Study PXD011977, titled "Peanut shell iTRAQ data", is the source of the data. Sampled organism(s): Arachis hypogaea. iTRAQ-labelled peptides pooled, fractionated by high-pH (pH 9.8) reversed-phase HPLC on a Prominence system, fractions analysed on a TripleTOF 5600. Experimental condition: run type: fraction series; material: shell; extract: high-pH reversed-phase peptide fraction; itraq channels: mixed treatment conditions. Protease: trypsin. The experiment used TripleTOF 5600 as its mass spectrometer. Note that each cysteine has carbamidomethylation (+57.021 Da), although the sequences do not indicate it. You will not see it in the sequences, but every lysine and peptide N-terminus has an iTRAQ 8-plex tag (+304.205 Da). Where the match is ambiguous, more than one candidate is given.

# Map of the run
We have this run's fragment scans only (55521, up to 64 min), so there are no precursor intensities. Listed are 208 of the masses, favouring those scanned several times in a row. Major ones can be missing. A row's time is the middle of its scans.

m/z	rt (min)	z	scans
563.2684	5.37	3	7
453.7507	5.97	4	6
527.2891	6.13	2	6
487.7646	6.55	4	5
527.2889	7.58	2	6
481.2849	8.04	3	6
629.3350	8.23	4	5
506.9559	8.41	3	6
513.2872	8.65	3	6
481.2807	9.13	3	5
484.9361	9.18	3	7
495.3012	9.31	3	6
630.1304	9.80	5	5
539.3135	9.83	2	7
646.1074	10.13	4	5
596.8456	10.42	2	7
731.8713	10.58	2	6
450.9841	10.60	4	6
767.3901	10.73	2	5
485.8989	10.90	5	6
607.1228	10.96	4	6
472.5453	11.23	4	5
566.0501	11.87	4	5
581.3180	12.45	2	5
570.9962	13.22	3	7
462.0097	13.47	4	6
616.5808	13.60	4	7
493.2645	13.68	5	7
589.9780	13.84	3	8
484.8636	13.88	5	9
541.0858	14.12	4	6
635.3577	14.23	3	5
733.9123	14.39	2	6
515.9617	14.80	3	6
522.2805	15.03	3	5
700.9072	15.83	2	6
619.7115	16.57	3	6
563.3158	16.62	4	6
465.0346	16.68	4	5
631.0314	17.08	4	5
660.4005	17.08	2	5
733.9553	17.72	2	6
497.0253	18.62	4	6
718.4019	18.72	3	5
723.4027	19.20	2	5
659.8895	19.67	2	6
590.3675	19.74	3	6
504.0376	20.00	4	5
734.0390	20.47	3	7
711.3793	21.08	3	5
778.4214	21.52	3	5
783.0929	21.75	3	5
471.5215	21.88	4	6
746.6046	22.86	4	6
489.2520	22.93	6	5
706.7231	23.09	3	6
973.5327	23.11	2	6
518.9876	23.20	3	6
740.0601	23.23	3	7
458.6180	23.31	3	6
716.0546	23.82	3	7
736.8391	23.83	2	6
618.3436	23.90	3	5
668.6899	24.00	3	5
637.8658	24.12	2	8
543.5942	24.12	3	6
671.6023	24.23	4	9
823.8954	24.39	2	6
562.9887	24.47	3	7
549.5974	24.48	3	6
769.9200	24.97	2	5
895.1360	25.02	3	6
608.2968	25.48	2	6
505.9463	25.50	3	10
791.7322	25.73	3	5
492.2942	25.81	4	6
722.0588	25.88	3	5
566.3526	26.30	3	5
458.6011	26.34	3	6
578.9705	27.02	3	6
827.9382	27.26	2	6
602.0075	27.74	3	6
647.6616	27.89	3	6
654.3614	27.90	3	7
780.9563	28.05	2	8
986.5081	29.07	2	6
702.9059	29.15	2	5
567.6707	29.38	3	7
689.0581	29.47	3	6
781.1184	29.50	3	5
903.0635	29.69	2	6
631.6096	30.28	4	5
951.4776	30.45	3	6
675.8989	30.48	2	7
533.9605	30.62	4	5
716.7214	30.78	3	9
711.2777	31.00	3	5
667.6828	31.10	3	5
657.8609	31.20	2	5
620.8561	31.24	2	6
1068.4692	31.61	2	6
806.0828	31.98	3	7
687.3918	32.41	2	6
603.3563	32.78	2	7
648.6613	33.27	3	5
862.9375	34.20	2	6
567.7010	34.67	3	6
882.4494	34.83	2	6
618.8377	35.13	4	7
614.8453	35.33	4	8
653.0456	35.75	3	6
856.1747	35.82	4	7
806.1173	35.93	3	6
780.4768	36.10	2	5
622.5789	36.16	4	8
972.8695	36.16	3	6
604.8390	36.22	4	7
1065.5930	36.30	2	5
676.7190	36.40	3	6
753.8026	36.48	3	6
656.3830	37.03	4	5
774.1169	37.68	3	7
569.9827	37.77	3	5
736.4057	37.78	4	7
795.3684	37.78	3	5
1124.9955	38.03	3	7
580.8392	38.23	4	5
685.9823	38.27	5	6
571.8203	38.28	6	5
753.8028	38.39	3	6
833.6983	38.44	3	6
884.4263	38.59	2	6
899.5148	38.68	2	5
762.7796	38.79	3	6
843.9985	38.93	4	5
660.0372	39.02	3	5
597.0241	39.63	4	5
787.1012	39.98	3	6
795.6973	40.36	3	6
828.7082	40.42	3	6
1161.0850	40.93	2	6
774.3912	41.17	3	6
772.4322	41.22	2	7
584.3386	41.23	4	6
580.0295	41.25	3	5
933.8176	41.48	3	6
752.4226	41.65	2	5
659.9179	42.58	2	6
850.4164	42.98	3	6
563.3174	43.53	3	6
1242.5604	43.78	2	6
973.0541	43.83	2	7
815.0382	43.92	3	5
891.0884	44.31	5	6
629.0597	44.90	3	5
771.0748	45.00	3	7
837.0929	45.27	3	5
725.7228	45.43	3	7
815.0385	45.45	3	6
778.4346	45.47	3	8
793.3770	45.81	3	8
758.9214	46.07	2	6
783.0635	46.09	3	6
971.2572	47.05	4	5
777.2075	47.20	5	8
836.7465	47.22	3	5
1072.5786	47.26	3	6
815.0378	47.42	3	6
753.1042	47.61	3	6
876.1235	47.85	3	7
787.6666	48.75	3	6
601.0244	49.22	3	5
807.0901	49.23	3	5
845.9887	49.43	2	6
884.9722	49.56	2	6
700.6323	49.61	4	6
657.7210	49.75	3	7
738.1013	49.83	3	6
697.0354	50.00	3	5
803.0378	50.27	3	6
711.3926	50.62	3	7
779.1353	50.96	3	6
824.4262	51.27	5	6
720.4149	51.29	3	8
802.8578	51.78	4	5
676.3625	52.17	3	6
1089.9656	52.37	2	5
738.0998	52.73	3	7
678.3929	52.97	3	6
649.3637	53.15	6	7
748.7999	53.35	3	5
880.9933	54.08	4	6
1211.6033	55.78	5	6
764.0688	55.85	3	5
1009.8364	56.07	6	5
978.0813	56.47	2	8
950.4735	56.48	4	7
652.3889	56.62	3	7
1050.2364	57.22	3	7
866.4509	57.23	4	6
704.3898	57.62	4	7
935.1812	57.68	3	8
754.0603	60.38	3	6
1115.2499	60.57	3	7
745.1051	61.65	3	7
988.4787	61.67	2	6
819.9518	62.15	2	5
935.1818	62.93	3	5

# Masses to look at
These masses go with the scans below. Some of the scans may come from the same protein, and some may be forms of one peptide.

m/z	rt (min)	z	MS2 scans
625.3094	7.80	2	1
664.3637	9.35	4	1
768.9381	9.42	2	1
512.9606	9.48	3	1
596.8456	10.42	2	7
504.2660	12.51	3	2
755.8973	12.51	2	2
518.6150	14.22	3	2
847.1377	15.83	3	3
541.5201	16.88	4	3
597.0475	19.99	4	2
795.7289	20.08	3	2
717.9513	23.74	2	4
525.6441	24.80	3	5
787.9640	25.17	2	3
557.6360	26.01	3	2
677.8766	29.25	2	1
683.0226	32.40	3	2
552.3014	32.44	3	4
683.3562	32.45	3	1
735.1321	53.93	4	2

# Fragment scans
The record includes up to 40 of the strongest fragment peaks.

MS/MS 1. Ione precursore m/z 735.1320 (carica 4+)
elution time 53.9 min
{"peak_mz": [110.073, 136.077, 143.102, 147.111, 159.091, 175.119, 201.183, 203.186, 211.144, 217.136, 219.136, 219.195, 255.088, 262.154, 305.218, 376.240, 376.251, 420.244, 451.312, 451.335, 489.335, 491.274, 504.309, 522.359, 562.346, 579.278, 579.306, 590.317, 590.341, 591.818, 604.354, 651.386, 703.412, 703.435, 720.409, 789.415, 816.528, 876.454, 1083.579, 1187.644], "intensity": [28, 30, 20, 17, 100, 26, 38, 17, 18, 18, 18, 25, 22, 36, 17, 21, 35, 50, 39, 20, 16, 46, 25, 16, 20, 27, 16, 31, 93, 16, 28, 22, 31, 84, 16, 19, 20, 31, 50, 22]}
Assignments: 159.09 -> Imm-W | 590.34 -> b3 | 703.44 -> b4 | 420.24 -> b1 | 491.27 -> b2 | 876.45 -> y8 | 136.08 -> Imm-Y | 579.28 -> y5 | 175.12 -> y1 | 1187.64 -> y11 | 816.53 -> b5 | 562.35 -> a3 | 789.42 -> y7 | 211.14 -> internal-PL
Assignment: DAVLLASQDMSEWPTLSPLPSYGR
Estimated confidence: 0.90
From: Rhamnogalacturonase A/B/Epimerase-like pectate lyase domain-containing protein (Ahy_A04g018112, A0A445DCW4)

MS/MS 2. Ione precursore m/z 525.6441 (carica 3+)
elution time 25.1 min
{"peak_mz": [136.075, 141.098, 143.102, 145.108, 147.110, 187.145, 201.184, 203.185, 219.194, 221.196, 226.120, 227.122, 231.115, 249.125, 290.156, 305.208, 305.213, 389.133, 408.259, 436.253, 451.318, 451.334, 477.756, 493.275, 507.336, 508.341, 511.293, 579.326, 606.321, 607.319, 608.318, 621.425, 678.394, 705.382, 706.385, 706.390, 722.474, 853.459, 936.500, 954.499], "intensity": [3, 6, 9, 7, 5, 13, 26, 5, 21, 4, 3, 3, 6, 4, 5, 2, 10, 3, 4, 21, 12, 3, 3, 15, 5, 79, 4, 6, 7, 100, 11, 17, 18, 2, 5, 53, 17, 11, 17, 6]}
Assignments: 607.32 -> b3 | 508.34 -> y2 | 436.25 -> b1 | 678.39 -> a4 | 722.47 -> y4 | 936.50 -> b6-H2O | 621.43 -> y3 | 493.28 -> b2 | 451.32 -> y1 | 853.46 -> b5 | 608.32 -> b3 isotope | 305.21 -> tag ion | 954.50 -> b6 | 579.33 -> a3 | 231.12 -> internal-FT-H2O | 706.39 -> b4 | 249.13 -> internal-FT | 408.26 -> a1
Assignment: MGNVFTIGK
Estimated confidence: 0.99
From: 40S ribosomal protein S4 (Ahy_A09g042673, A0A445BGH5)

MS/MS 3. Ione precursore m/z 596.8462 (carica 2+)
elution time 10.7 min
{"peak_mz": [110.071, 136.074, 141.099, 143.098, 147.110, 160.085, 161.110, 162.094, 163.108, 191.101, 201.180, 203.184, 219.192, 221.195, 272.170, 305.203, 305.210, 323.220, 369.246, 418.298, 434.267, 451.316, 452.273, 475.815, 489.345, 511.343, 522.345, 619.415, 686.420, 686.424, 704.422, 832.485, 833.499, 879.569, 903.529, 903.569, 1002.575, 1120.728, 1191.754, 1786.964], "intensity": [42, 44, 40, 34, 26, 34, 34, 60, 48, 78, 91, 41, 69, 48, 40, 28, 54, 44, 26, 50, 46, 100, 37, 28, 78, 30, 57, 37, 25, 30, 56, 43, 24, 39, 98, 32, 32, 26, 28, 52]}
Assignments: 903.53 -> b6 | 191.10 -> y2 | 704.42 -> b4 | 305.21 -> tag ion | 418.30 -> b1 | 832.49 -> b5 | 1002.58 -> b7 | 686.42 -> b4-H2O
Assignment: IASQQAVTA
Estimated confidence: 0.99
From: 40S ribosomal protein S4 (Ahy_A09g042673, A0A445BGH5)

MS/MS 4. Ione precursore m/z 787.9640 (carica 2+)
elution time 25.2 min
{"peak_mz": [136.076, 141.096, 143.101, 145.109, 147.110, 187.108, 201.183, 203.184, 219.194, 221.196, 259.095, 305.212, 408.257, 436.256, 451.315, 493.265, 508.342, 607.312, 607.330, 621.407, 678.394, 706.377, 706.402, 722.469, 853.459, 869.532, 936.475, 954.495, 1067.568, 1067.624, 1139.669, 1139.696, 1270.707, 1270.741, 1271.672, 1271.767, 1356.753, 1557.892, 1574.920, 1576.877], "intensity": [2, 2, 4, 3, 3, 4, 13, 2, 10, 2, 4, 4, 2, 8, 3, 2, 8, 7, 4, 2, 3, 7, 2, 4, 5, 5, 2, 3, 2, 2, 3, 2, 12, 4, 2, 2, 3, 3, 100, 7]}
Same neutral mass as scan 2, in a different charge state and at about the same time. The peaks in common include scan 2's b2, b3, b4, b5, b6, y1, y2 and y4.
Assignments: 508.34 -> y2 | 436.26 -> b1 | 607.31 -> b3 | 706.38 -> b4 | 869.53 -> y5 | 853.46 -> b5 | 722.47 -> y4 | 305.21 -> tag ion | 451.32 -> y1 | 1139.67 -> y8 | 954.50 -> b6 | 621.41 -> y3 | 408.26 -> a1 | 493.27 -> b2 | 1067.57 -> b7 | 936.48 -> b6-H2O
Assignment: MGNVFTIGK
Estimated confidence: 0.99
From: 40S ribosomal protein S4 (Ahy_A09g042673, A0A445BGH5)

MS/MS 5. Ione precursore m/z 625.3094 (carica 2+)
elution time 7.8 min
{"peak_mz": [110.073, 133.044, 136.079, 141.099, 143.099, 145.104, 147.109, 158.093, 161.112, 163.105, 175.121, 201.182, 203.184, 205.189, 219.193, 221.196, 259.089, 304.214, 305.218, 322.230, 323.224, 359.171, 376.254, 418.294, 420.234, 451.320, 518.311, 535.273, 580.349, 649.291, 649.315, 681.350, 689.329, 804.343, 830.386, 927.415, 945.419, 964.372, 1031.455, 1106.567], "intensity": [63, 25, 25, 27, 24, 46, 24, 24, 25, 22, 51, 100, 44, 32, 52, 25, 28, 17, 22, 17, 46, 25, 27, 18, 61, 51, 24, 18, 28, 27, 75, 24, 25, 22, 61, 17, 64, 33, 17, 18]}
Assignments: 420.23 -> b1 | 830.39 -> y7 | 175.12 -> y1 | 681.35 -> b3 | 158.09 -> y1-NH3
Assignment: DFNSYGSR
Estimated confidence: 0.90
From: Aconitate hydratase (Ahy_A03g015651, A0A445E1C3)

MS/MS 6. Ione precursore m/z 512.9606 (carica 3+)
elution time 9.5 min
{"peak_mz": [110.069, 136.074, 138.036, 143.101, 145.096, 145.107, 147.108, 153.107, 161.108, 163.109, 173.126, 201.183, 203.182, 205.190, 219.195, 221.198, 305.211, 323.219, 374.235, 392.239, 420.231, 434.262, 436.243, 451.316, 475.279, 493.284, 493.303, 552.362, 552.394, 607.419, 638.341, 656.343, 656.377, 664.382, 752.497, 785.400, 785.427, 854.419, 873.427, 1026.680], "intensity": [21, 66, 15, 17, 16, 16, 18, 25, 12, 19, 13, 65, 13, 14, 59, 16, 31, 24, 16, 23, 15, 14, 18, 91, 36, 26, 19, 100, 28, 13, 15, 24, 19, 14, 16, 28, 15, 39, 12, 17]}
Assignments: 552.36 -> y2 | 451.32 -> y1 | 136.07 -> Imm-Y | 854.42 -> b5-H2O | 475.28 -> b2-H2O | 305.21 -> tag ion | 785.40 -> b4 | 493.28 -> b2 | 656.34 -> b3 | 392.24 -> b1 | 752.50 -> y4 | 638.34 -> b3-H2O
Assignment: STYESITK
Estimated confidence: 0.99
From: Aconitate hydratase (Ahy_A03g015651, A0A445E1C3)

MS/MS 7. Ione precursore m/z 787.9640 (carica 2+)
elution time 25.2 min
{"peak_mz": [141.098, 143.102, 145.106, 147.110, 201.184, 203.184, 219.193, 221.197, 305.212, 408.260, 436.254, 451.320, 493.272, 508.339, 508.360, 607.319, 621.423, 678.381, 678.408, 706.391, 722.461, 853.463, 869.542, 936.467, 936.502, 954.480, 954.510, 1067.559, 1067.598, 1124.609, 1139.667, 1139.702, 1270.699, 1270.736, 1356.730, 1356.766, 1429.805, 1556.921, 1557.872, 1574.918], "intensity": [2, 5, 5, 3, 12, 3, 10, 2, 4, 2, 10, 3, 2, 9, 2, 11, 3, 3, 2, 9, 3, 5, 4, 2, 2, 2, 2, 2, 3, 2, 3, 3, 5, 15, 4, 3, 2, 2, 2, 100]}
Same precursor as scan 4 and at about the same time. The peaks in common include scan 4's b5, b6, y1, y2, y3, y4, y5 and y8.
Assignments: 1574.92 -> parent | 607.32 -> b3 | 436.25 -> b1 | 508.34 -> y2 | 706.39 -> b4 | 853.46 -> b5 | 305.21 -> tag ion | 869.54 -> y5 | 451.32 -> y1 | 1139.67 -> y8 | 722.46 -> y4 | 621.42 -> y3 | 1067.60 -> b7 | 954.51 -> b6 | 493.27 -> b2 | 1124.61 -> b8 | 936.50 -> b6-H2O | 408.26 -> a1
Assignment: MGNVFTIGK
Estimated confidence: 0.99
From: 40S ribosomal protein S4 (Ahy_A09g042673, A0A445BGH5)

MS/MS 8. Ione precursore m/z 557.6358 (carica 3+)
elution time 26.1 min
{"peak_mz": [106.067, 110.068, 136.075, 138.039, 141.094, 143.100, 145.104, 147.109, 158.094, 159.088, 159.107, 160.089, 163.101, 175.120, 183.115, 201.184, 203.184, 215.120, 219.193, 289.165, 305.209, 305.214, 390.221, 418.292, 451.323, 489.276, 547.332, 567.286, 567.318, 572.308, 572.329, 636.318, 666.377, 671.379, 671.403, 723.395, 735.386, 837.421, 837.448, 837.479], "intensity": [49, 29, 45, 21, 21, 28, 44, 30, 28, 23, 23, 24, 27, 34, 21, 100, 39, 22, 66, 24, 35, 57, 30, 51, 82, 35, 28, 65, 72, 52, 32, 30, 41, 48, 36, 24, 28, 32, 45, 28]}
Assignments: 567.32 -> b2 | 305.21 -> tag ion | 837.45 -> b5 | 666.38 -> b3 | 489.28 -> y5 | 175.12 -> y1 | 636.32 -> y6 | 158.09 -> y1-NH3 | 735.39 -> y7 | 723.40 -> b4 | 289.17 -> y3
Assignment: FDVGNVVM(+15.99)VTGGR
Estimated confidence: 0.99
From: 40S ribosomal protein S4 (Ahy_A09g042673, A0A445BGH5)

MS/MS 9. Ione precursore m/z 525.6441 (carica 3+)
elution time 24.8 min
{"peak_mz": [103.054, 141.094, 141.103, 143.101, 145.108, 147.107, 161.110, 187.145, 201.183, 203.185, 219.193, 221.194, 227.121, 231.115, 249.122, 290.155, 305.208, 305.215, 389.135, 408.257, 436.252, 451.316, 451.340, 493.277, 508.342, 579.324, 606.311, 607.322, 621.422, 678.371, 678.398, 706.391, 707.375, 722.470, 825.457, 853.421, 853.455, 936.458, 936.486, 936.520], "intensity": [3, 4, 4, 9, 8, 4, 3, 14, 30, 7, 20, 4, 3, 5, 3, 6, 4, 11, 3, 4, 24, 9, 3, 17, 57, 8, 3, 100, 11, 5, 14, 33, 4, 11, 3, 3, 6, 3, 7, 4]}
The same precursor as scan 2 and at about the same time. Recurring here: scan 2's b2, b3, b4, b5, y1, y2, y3 and y4.
Assignments: 607.32 -> b3 | 508.34 -> y2 | 706.39 -> b4 | 436.25 -> b1 | 493.28 -> b2 | 305.22 -> tag ion | 621.42 -> y3 | 722.47 -> y4 | 451.32 -> y1 | 579.32 -> a3 | 936.49 -> b6-H2O | 853.46 -> b5 | 231.12 -> internal-FT-H2O | 408.26 -> a1 | 249.12 -> internal-FT | 825.46 -> a5
Assignment: MGNVFTIGK
Estimated confidence: 0.99
From: 40S ribosomal protein S4 (Ahy_A09g042673, A0A445BGH5)

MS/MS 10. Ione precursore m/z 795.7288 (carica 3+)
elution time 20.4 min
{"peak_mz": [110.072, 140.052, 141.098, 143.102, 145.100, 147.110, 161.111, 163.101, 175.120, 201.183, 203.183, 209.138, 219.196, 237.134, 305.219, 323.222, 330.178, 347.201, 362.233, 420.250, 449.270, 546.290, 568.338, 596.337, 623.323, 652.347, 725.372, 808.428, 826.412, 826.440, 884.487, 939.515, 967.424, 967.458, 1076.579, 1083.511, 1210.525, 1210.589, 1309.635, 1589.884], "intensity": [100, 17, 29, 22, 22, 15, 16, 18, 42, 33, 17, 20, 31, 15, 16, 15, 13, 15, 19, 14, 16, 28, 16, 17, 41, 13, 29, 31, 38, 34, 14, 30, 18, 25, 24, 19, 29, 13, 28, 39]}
Assignments: 110.07 -> Imm-H | 175.12 -> y1 | 623.32 -> y5 | 826.41 -> b5 | 808.43 -> b5-H2O | 939.52 -> b6 | 1210.53 -> y11 | 725.37 -> b4 | 967.46 -> y9 | 1076.58 -> b7 | 362.23 -> b1 | 596.34 -> b3 | 568.34 -> a3 | 449.27 -> b2 | 237.13 -> internal-HV | 347.20 -> y3 | 330.18 -> y3-NH3 | 652.35 -> b9++
Assignment: GSFETIHVQDATGN(+0.98)EFATR
Estimated confidence: 0.98
From: 40S ribosomal protein S4 (Ahy_A09g042673, A0A445BGH5)

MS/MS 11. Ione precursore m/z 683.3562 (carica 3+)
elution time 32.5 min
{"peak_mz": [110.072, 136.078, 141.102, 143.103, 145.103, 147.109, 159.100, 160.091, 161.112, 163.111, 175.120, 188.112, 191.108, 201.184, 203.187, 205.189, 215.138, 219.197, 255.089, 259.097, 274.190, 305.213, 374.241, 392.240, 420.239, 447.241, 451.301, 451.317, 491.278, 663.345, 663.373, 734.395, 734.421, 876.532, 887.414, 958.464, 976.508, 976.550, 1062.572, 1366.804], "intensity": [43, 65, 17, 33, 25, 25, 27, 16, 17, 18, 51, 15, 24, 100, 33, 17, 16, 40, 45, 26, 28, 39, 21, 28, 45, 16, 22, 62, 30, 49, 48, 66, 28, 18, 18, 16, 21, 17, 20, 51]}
Assignments: 734.40 -> b5 | 175.12 -> y1 | 663.37 -> b4 | 110.07 -> Imm-H | 305.21 -> tag ion | 392.24 -> b1 | 274.19 -> y2 | 976.51 -> b7 | 887.41 -> y7 | 958.46 -> y8
Assignment: SGVDAIEIAEHSMEVR at M+1
Estimated confidence: 0.80
From: Sister chromatid cohesion 1 protein (Ahy_A04g017952, A0A445DCI0), if the peptide is right

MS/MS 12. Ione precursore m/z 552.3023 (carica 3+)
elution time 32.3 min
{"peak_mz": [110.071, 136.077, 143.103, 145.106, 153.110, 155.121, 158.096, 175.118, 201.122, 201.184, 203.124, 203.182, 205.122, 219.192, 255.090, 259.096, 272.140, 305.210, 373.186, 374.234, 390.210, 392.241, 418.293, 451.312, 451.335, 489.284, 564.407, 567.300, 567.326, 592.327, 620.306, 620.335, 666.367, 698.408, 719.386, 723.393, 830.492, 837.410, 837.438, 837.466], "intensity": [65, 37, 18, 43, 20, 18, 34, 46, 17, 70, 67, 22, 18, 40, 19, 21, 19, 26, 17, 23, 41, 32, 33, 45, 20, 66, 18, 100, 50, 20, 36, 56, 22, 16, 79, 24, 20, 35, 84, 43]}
Relative to scan 8, this peptide measures about 16.00 Da lighter. Shared peaks include that scan's b3, b4, b5, y1 and y5. Moved by the same mass: scan 8's y6 to 620.31, y7 to 719.39.
Assignments: 567.30 -> b2 | 837.44 -> b5 | 719.39 -> y7 | 489.28 -> y5 | 175.12 -> y1 | 390.21 -> y4 | 620.31 -> y6 | 305.21 -> tag ion | 723.39 -> b4 | 666.37 -> b3 | 272.14 -> y3-NH3 | 373.19 -> y4-NH3
Assignment: FDVGNVVMVTGGR
Estimated confidence: 0.99
From: 40S ribosomal protein S4 (Ahy_A09g042673, A0A445BGH5)

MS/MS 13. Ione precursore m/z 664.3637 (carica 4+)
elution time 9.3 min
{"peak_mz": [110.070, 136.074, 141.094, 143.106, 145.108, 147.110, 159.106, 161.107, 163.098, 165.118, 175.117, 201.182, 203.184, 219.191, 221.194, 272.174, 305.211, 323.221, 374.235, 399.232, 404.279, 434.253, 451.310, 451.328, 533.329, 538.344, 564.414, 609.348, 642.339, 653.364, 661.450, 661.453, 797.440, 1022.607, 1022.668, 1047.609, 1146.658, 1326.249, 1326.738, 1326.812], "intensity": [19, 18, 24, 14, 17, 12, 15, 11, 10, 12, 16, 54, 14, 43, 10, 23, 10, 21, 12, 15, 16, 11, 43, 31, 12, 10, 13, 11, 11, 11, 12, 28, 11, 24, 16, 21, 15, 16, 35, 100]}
Assignments: 451.31 -> y1 | 661.45 -> y3 | 1047.61 -> b6 | 110.07 -> Imm-H | 404.28 -> b1 | 399.23 -> b4++ | 1146.66 -> b7 | 609.35 -> b8++ | 305.21 -> tag ion
Assignment: VHQQIHVASQSEEDTPLK
Estimated confidence: 0.90
From: P-type Ca(2+) transporter (Ahy_A06g026061, A0A445CJB1)

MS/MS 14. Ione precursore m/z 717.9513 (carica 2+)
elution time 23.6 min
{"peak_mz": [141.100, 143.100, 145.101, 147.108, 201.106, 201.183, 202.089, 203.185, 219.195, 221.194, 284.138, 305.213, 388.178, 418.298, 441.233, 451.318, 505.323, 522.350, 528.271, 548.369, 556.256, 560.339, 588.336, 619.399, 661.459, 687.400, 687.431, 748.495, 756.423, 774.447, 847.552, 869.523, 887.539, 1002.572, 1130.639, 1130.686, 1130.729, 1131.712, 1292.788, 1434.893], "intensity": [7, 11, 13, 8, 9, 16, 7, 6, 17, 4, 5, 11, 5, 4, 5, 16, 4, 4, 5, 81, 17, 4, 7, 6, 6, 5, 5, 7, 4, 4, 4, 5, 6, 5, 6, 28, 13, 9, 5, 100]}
Assignments: 1434.89 -> parent | 548.37 -> y2 | 451.32 -> y1 | 305.21 -> tag ion | 588.34 -> b2 | 748.50 -> y4 | 661.46 -> y3 | 887.54 -> b5 | 687.40 -> b3 | 869.52 -> b5-H2O | 560.34 -> a2 | 774.45 -> b4 | 756.42 -> b4-H2O | 847.55 -> y5
Assignment: PWVSLPK
Estimated confidence: 0.98
From: 40S ribosomal protein S4 (Ahy_A09g042673, A0A445BGH5)

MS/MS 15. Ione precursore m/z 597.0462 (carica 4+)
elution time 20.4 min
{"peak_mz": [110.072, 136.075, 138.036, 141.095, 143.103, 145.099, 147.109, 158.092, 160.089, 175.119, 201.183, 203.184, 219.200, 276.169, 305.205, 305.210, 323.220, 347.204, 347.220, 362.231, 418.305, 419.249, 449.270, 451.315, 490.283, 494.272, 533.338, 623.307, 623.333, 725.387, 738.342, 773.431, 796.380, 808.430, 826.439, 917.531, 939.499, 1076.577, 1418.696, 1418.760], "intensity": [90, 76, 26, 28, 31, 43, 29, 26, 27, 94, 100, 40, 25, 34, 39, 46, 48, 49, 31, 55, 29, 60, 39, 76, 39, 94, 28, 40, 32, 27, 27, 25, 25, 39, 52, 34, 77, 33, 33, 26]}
The same neutral mass as scan 10, in a different charge state and at about the same time. Shared peaks include that scan's b1, b2, b4, b6, b7, y1 and y3.
Assignments: 494.27 -> y4 | 175.12 -> y1 | 110.07 -> Imm-H | 939.50 -> b6 | 362.23 -> b1 | 826.44 -> b5 | 347.20 -> y3 | 623.31 -> y5 | 449.27 -> b2 | 808.43 -> b5-H2O | 276.17 -> y2 | 1418.70 -> b10 | 1076.58 -> b7 | 738.34 -> y6 | 725.39 -> b4 | 158.09 -> y1-NH3
Assignment: GSFETIHVQDATGN(+0.98)EFATR
Estimated confidence: 0.98
From: 40S ribosomal protein S4 (Ahy_A09g042673, A0A445BGH5)

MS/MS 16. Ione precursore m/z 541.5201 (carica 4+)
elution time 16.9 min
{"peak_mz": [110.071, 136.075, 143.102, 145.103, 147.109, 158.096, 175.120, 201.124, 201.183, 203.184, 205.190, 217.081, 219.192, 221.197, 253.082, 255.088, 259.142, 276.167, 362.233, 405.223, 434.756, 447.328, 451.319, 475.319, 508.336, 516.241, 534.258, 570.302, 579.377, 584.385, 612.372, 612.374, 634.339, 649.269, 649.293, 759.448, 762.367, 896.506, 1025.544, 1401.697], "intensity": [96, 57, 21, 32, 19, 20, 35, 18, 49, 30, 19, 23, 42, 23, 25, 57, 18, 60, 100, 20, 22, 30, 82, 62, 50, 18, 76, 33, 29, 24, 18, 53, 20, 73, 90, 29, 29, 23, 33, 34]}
Assignments: 362.23 -> b1 | 110.07 -> Imm-H | 534.26 -> y4 | 649.27 -> y5 | 475.32 -> b2 | 276.17 -> y2 | 612.37 -> b3 | 175.12 -> y1 | 1401.70 -> b9 | 570.30 -> b7++ | 1025.54 -> b6 | 447.33 -> a2 | 759.45 -> b4 | 762.37 -> y6 | 584.39 -> a3 | 896.51 -> b5 | 259.14 -> y2-NH3 | 516.24 -> y4-H2O
Assignment: GLHFHENFDIDEETR
Estimated confidence: 0.99
From: SET domain-containing protein (Ahy_B01g053286, A0A445ARE8)

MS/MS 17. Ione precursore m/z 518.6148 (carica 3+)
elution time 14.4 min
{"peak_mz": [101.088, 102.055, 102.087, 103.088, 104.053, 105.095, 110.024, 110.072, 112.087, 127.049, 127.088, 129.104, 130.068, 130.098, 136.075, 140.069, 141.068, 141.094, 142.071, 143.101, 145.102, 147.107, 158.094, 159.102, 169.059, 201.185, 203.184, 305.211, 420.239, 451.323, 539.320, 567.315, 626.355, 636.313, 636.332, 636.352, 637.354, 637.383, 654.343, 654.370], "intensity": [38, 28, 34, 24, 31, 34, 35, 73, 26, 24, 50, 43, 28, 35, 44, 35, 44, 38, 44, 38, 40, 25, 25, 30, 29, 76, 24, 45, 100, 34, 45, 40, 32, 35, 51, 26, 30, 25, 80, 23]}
Assignments: 420.24 -> b1 | 539.32 -> a2 | 305.21 -> tag ion | 136.08 -> Imm-Y | 567.32 -> b2 | 451.32 -> y1 | 102.06 -> Imm-E | 637.38 -> y3
Assignment: DFAYDGEK at M+1
Estimated confidence: 0.90
From: Protein argonaute (Ahy_A04g021608, A0A445DKV8)

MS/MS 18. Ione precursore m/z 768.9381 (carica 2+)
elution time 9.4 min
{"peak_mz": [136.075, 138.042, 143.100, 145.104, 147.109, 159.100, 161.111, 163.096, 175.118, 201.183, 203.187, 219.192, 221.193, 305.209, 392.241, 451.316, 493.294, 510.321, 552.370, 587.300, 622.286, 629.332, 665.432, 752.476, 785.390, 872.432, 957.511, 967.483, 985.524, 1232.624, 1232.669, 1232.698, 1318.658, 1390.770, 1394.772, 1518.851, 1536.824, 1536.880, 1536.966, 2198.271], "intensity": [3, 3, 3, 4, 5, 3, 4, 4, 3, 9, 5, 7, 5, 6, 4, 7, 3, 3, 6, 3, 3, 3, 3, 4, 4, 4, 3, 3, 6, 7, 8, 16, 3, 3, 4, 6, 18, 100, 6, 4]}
Same neutral mass as scan 6, in a different charge state and at about the same time. Shared peaks include scan 6's b1, b2, b4, y1 and y2.
Assignments: 1536.88 -> parent | 451.32 -> y1 | 552.37 -> y2 | 985.52 -> b6 | 872.43 -> b5 | 785.39 -> b4 | 392.24 -> b1 | 752.48 -> y4 | 136.08 -> Imm-Y | 493.29 -> b2
Assignment: STYESITK
Estimated confidence: 0.90
From: Aconitate hydratase (Ahy_A03g015651, A0A445E1C3)

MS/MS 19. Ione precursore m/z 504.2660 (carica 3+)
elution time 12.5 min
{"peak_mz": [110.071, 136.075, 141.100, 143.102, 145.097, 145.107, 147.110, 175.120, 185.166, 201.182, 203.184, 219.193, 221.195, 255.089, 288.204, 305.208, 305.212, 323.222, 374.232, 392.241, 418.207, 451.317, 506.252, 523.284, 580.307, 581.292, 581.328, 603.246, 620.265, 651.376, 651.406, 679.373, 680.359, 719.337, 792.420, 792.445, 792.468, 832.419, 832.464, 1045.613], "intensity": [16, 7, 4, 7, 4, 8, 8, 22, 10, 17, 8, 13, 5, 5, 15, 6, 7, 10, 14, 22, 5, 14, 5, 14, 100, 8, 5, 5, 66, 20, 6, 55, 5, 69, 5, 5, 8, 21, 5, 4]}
Assignments: 580.31 -> b3 | 719.34 -> y6 | 620.27 -> y5 | 679.37 -> b4 | 392.24 -> b1 | 175.12 -> y1 | 832.42 -> y7 | 523.28 -> b2 | 792.47 -> b5 | 305.21 -> tag ion | 603.25 -> y5-NH3 | 418.21 -> y3
Assignment: SMGVIVDSNER
Estimated confidence: 0.99
From: P-type Ca(2+) transporter (Ahy_A06g026061, A0A445CJB1)

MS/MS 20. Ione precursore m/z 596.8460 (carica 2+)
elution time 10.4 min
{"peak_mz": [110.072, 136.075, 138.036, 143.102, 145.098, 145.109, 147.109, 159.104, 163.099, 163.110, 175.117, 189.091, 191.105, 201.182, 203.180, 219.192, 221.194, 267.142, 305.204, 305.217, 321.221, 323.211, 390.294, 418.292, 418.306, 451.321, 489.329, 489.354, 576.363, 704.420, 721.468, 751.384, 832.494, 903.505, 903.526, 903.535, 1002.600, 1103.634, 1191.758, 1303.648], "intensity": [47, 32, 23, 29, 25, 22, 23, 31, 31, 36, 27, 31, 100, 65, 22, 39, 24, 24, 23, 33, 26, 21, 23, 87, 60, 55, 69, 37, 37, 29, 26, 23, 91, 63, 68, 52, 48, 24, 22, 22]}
Same precursor as scan 3 and at about the same time. The peaks in common include scan 3's b1, b4, b5, b6 and y2.
Assignments: 191.11 -> y2 | 832.49 -> b5 | 418.29 -> b1 | 489.33 -> b2 | 903.53 -> b6 | 1002.60 -> b7 | 576.36 -> b3 | 704.42 -> b4 | 1103.63 -> b8 | 390.29 -> a1
Assignment: IASQQAVTA
Estimated confidence: 0.99
From: 40S ribosomal protein S4 (Ahy_A09g042673, A0A445BGH5)

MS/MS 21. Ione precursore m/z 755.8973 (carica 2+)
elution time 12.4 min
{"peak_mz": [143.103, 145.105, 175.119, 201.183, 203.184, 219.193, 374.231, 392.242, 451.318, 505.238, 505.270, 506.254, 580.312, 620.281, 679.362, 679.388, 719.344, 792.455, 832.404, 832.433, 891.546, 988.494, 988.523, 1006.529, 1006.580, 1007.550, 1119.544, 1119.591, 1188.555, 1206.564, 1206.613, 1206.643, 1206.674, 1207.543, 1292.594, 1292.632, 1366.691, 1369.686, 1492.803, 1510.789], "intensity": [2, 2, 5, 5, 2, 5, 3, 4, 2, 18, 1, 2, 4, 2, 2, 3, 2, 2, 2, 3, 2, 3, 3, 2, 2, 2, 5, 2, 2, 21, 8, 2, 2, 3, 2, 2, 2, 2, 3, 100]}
The same neutral mass as scan 19, in a different charge state and at about the same time. Shared peaks include that scan's b1, b3, b4, b5, y1, y6 and y7.
Assignments: 1510.79 -> parent | 505.24 -> y4 | 1119.54 -> y10 | 175.12 -> y1 | 392.24 -> b1 | 580.31 -> b3 | 988.49 -> y9 | 679.39 -> b4 | 719.34 -> y6 | 792.46 -> b5 | 832.40 -> y7 | 505.27 -> b2-H2O
Assignment: SMGVIVDSNER
Estimated confidence: 0.99
From: P-type Ca(2+) transporter (Ahy_A06g026061, A0A445CJB1)

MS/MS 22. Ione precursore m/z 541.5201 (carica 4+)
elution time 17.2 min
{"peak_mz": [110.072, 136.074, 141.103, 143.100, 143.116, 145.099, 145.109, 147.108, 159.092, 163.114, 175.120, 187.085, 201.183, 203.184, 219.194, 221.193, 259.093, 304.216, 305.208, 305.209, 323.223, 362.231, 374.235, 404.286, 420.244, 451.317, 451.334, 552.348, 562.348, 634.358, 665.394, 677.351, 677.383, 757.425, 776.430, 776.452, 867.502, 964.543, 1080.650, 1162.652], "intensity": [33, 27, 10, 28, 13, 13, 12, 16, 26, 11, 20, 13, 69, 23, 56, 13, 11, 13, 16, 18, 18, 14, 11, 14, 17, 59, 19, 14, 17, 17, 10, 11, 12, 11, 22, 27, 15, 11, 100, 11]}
Assignments: 110.07 -> Imm-H | 175.12 -> y1 | 362.23 -> b1
Assignment: GLHFHENFDIDEETR
Estimated confidence: 0.60
From: SET domain-containing protein (Ahy_B01g053286, A0A445ARE8), if the peptide is right

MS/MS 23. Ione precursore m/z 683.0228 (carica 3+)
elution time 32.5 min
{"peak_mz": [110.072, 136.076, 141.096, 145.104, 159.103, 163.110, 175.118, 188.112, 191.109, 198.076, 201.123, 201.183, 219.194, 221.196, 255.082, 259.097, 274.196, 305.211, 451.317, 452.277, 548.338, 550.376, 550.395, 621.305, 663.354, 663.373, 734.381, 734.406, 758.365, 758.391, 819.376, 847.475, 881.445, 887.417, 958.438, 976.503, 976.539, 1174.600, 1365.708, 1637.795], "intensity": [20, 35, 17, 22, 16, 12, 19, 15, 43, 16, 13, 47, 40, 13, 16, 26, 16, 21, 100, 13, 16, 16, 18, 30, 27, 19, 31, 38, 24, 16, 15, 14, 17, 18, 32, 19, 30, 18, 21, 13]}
Assignments: 734.41 -> b5 | 958.44 -> y8 | 621.31 -> y5 | 976.54 -> b7 | 663.35 -> b4 | 758.37 -> y6 | 305.21 -> tag ion | 110.07 -> Imm-H | 175.12 -> y1 | 887.42 -> y7 | 548.34 -> b3 | 847.48 -> b6 | 1637.80 -> y15-H2O
Assignment: SGVDAIEIAEHSMEVR
Estimated confidence: 0.99
From: Sister chromatid cohesion 1 protein (Ahy_A04g017952, A0A445DCI0)

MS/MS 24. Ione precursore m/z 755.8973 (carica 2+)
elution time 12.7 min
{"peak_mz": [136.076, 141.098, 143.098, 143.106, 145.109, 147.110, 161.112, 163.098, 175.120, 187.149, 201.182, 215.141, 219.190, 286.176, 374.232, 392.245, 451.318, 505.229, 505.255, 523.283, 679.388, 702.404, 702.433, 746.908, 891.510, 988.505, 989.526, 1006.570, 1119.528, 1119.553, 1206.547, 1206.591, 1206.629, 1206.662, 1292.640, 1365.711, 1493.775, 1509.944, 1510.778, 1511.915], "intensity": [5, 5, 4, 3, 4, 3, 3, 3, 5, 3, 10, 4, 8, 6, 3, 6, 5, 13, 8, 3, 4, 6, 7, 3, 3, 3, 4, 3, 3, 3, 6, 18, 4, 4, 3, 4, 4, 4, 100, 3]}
The same precursor as scan 21 and at about the same time. Shared peaks include scan 21's b1, b4, y1, y4, y9 and y10.
Assignments: 1510.78 -> parent | 505.23 -> y4 | 392.25 -> b1 | 175.12 -> y1 | 679.39 -> b4 | 523.28 -> b2 | 1119.55 -> y10 | 988.51 -> y9 | 1006.57 -> b7 | 891.51 -> b6
Assignment: SMGVIVDSNER
Estimated confidence: 0.90
From: P-type Ca(2+) transporter (Ahy_A06g026061, A0A445CJB1)

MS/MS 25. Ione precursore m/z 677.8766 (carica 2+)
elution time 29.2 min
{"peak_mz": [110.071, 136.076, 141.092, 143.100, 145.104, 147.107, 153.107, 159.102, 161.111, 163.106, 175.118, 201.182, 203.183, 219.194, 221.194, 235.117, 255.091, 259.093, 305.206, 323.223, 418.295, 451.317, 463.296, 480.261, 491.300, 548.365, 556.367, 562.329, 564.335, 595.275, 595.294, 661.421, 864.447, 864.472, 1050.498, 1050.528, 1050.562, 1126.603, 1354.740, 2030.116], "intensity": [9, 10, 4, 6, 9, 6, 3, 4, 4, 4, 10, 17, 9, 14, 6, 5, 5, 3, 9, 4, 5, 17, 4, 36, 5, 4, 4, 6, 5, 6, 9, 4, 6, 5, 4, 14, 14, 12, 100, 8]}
Assignments: 1354.74 -> parent | 480.26 -> y4 | 175.12 -> y1 | 595.28 -> y5 | 864.45 -> y8 | 562.33 -> b2 | 491.30 -> b1 | 463.30 -> a1
Assignment: WAVVN(+0.98)FSAR
Estimated confidence: 0.98
From: Protein argonaute (Ahy_A04g021608, A0A445DKV8)

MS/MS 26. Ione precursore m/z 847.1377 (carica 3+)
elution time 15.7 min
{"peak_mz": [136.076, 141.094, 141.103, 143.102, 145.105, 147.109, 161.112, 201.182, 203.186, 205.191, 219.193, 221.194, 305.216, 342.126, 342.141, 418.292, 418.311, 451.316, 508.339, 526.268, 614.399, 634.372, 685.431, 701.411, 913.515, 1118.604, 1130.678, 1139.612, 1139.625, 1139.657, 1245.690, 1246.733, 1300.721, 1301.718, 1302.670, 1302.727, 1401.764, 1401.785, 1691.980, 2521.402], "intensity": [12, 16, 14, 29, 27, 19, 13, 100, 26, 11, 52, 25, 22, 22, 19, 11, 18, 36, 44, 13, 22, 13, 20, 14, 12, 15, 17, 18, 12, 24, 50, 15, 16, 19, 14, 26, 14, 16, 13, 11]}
Assignments: 508.34 -> y2 | 451.32 -> y1 | 1302.73 -> b9 2nd isotope | 1301.72 -> b9 isotope | 1300.72 -> b9 | 634.37 -> b3 | 1139.63 -> y8 | 418.29 -> b1
Assignment: ISEIRPGQDVTVTTDNGK at M+1
Estimated confidence: 0.60
Close rivals: ISEIRPGQDVTVTTDN(+0.98)GK (0.15)
From: Aconitate hydratase (Ahy_A03g015651, A0A445E1C3), if the peptide is right

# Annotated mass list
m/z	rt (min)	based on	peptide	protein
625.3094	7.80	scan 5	DFNSYGSR	Aconitate hydratase (A0A445E1C3)
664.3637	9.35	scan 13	VHQQIHVASQSEEDTPLK	P-type Ca(2+) transporter (A0A445CJB1)
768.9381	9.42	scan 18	STYESITK	Aconitate hydratase (A0A445E1C3)
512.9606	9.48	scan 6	STYESITK	Aconitate hydratase (A0A445E1C3)
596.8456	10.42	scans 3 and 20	IASQQAVTA	40S ribosomal protein S4 (A0A445BGH5)
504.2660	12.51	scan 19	SMGVIVDSNER	P-type Ca(2+) transporter (A0A445CJB1)
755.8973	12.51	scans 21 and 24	SMGVIVDSNER	P-type Ca(2+) transporter (A0A445CJB1)
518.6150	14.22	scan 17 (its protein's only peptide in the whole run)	DFAYDGEK at M+1	Protein argonaute (A0A445DKV8) (rests on one peptide)
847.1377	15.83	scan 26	ISEIRPGQDVTVTTDNGK at M+1 (uncertain)	Aconitate hydratase (A0A445E1C3), if the peptide is right
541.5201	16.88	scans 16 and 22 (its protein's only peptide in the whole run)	GLHFHENFDIDEETR	SET domain-containing protein (A0A445ARE8) (rests on one peptide)
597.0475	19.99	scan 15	GSFETIHVQDATGN(+0.98)EFATR	40S ribosomal protein S4 (A0A445BGH5)
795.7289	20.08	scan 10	GSFETIHVQDATGN(+0.98)EFATR	40S ribosomal protein S4 (A0A445BGH5)
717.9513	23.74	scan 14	PWVSLPK	40S ribosomal protein S4 (A0A445BGH5)
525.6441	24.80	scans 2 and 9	MGNVFTIGK	40S ribosomal protein S4 (A0A445BGH5)
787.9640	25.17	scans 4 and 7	MGNVFTIGK	40S ribosomal protein S4 (A0A445BGH5)
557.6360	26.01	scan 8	FDVGNVVM(+15.99)VTGGR	40S ribosomal protein S4 (A0A445BGH5)
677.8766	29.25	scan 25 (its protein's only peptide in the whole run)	WAVVN(+0.98)FSAR	Protein argonaute (A0A445DKV8) (rests on one peptide)
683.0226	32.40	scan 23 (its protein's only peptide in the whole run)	SGVDAIEIAEHSMEVR	Sister chromatid cohesion 1 protein (A0A445DCI0) (rests on one peptide)
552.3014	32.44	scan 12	FDVGNVVMVTGGR	40S ribosomal protein S4 (A0A445BGH5)
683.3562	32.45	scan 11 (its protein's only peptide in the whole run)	SGVDAIEIAEHSMEVR at M+1 (uncertain)	Sister chromatid cohesion 1 protein (A0A445DCI0), if the peptide is right (rests on one peptide)
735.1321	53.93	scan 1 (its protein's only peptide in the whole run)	DAVLLASQDMSEWPTLSPLPSYGR	Rhamnogalacturonase A/B/Epimerase-like pectate lyase domain-containing protein (A0A445DCW4) (rests on one peptide)

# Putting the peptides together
- Scans 2, 3, 4, 7, 8, 9, 10, 12, 14, 15 and 20: 5 peptides of 40S ribosomal protein S4 (Ahy_A09g042673, A0A445BGH5). These scans cover residues 175-187, 203-230, 234-240 and 256-264 of its 264 residues.
- Scans 5, 6 and 18: 2 peptides of Aconitate hydratase (Ahy_A03g015651, A0A445E1C3). These scans cover residues 703-710 and 797-804 of its 986 residues. Scan 26 may belong here too.
- Scans 13, 19, 21 and 24: 2 peptides of P-type Ca(2+) transporter (Ahy_A06g026061, A0A445CJB1). These scans cover residues 259-276 and 520-530 of its 1062 residues.
- Scans 17 and 25: 2 peptides of Protein argonaute (Ahy_A04g021608, A0A445DKV8). These scans cover residues 118-125 and 497-505 of its 926 residues.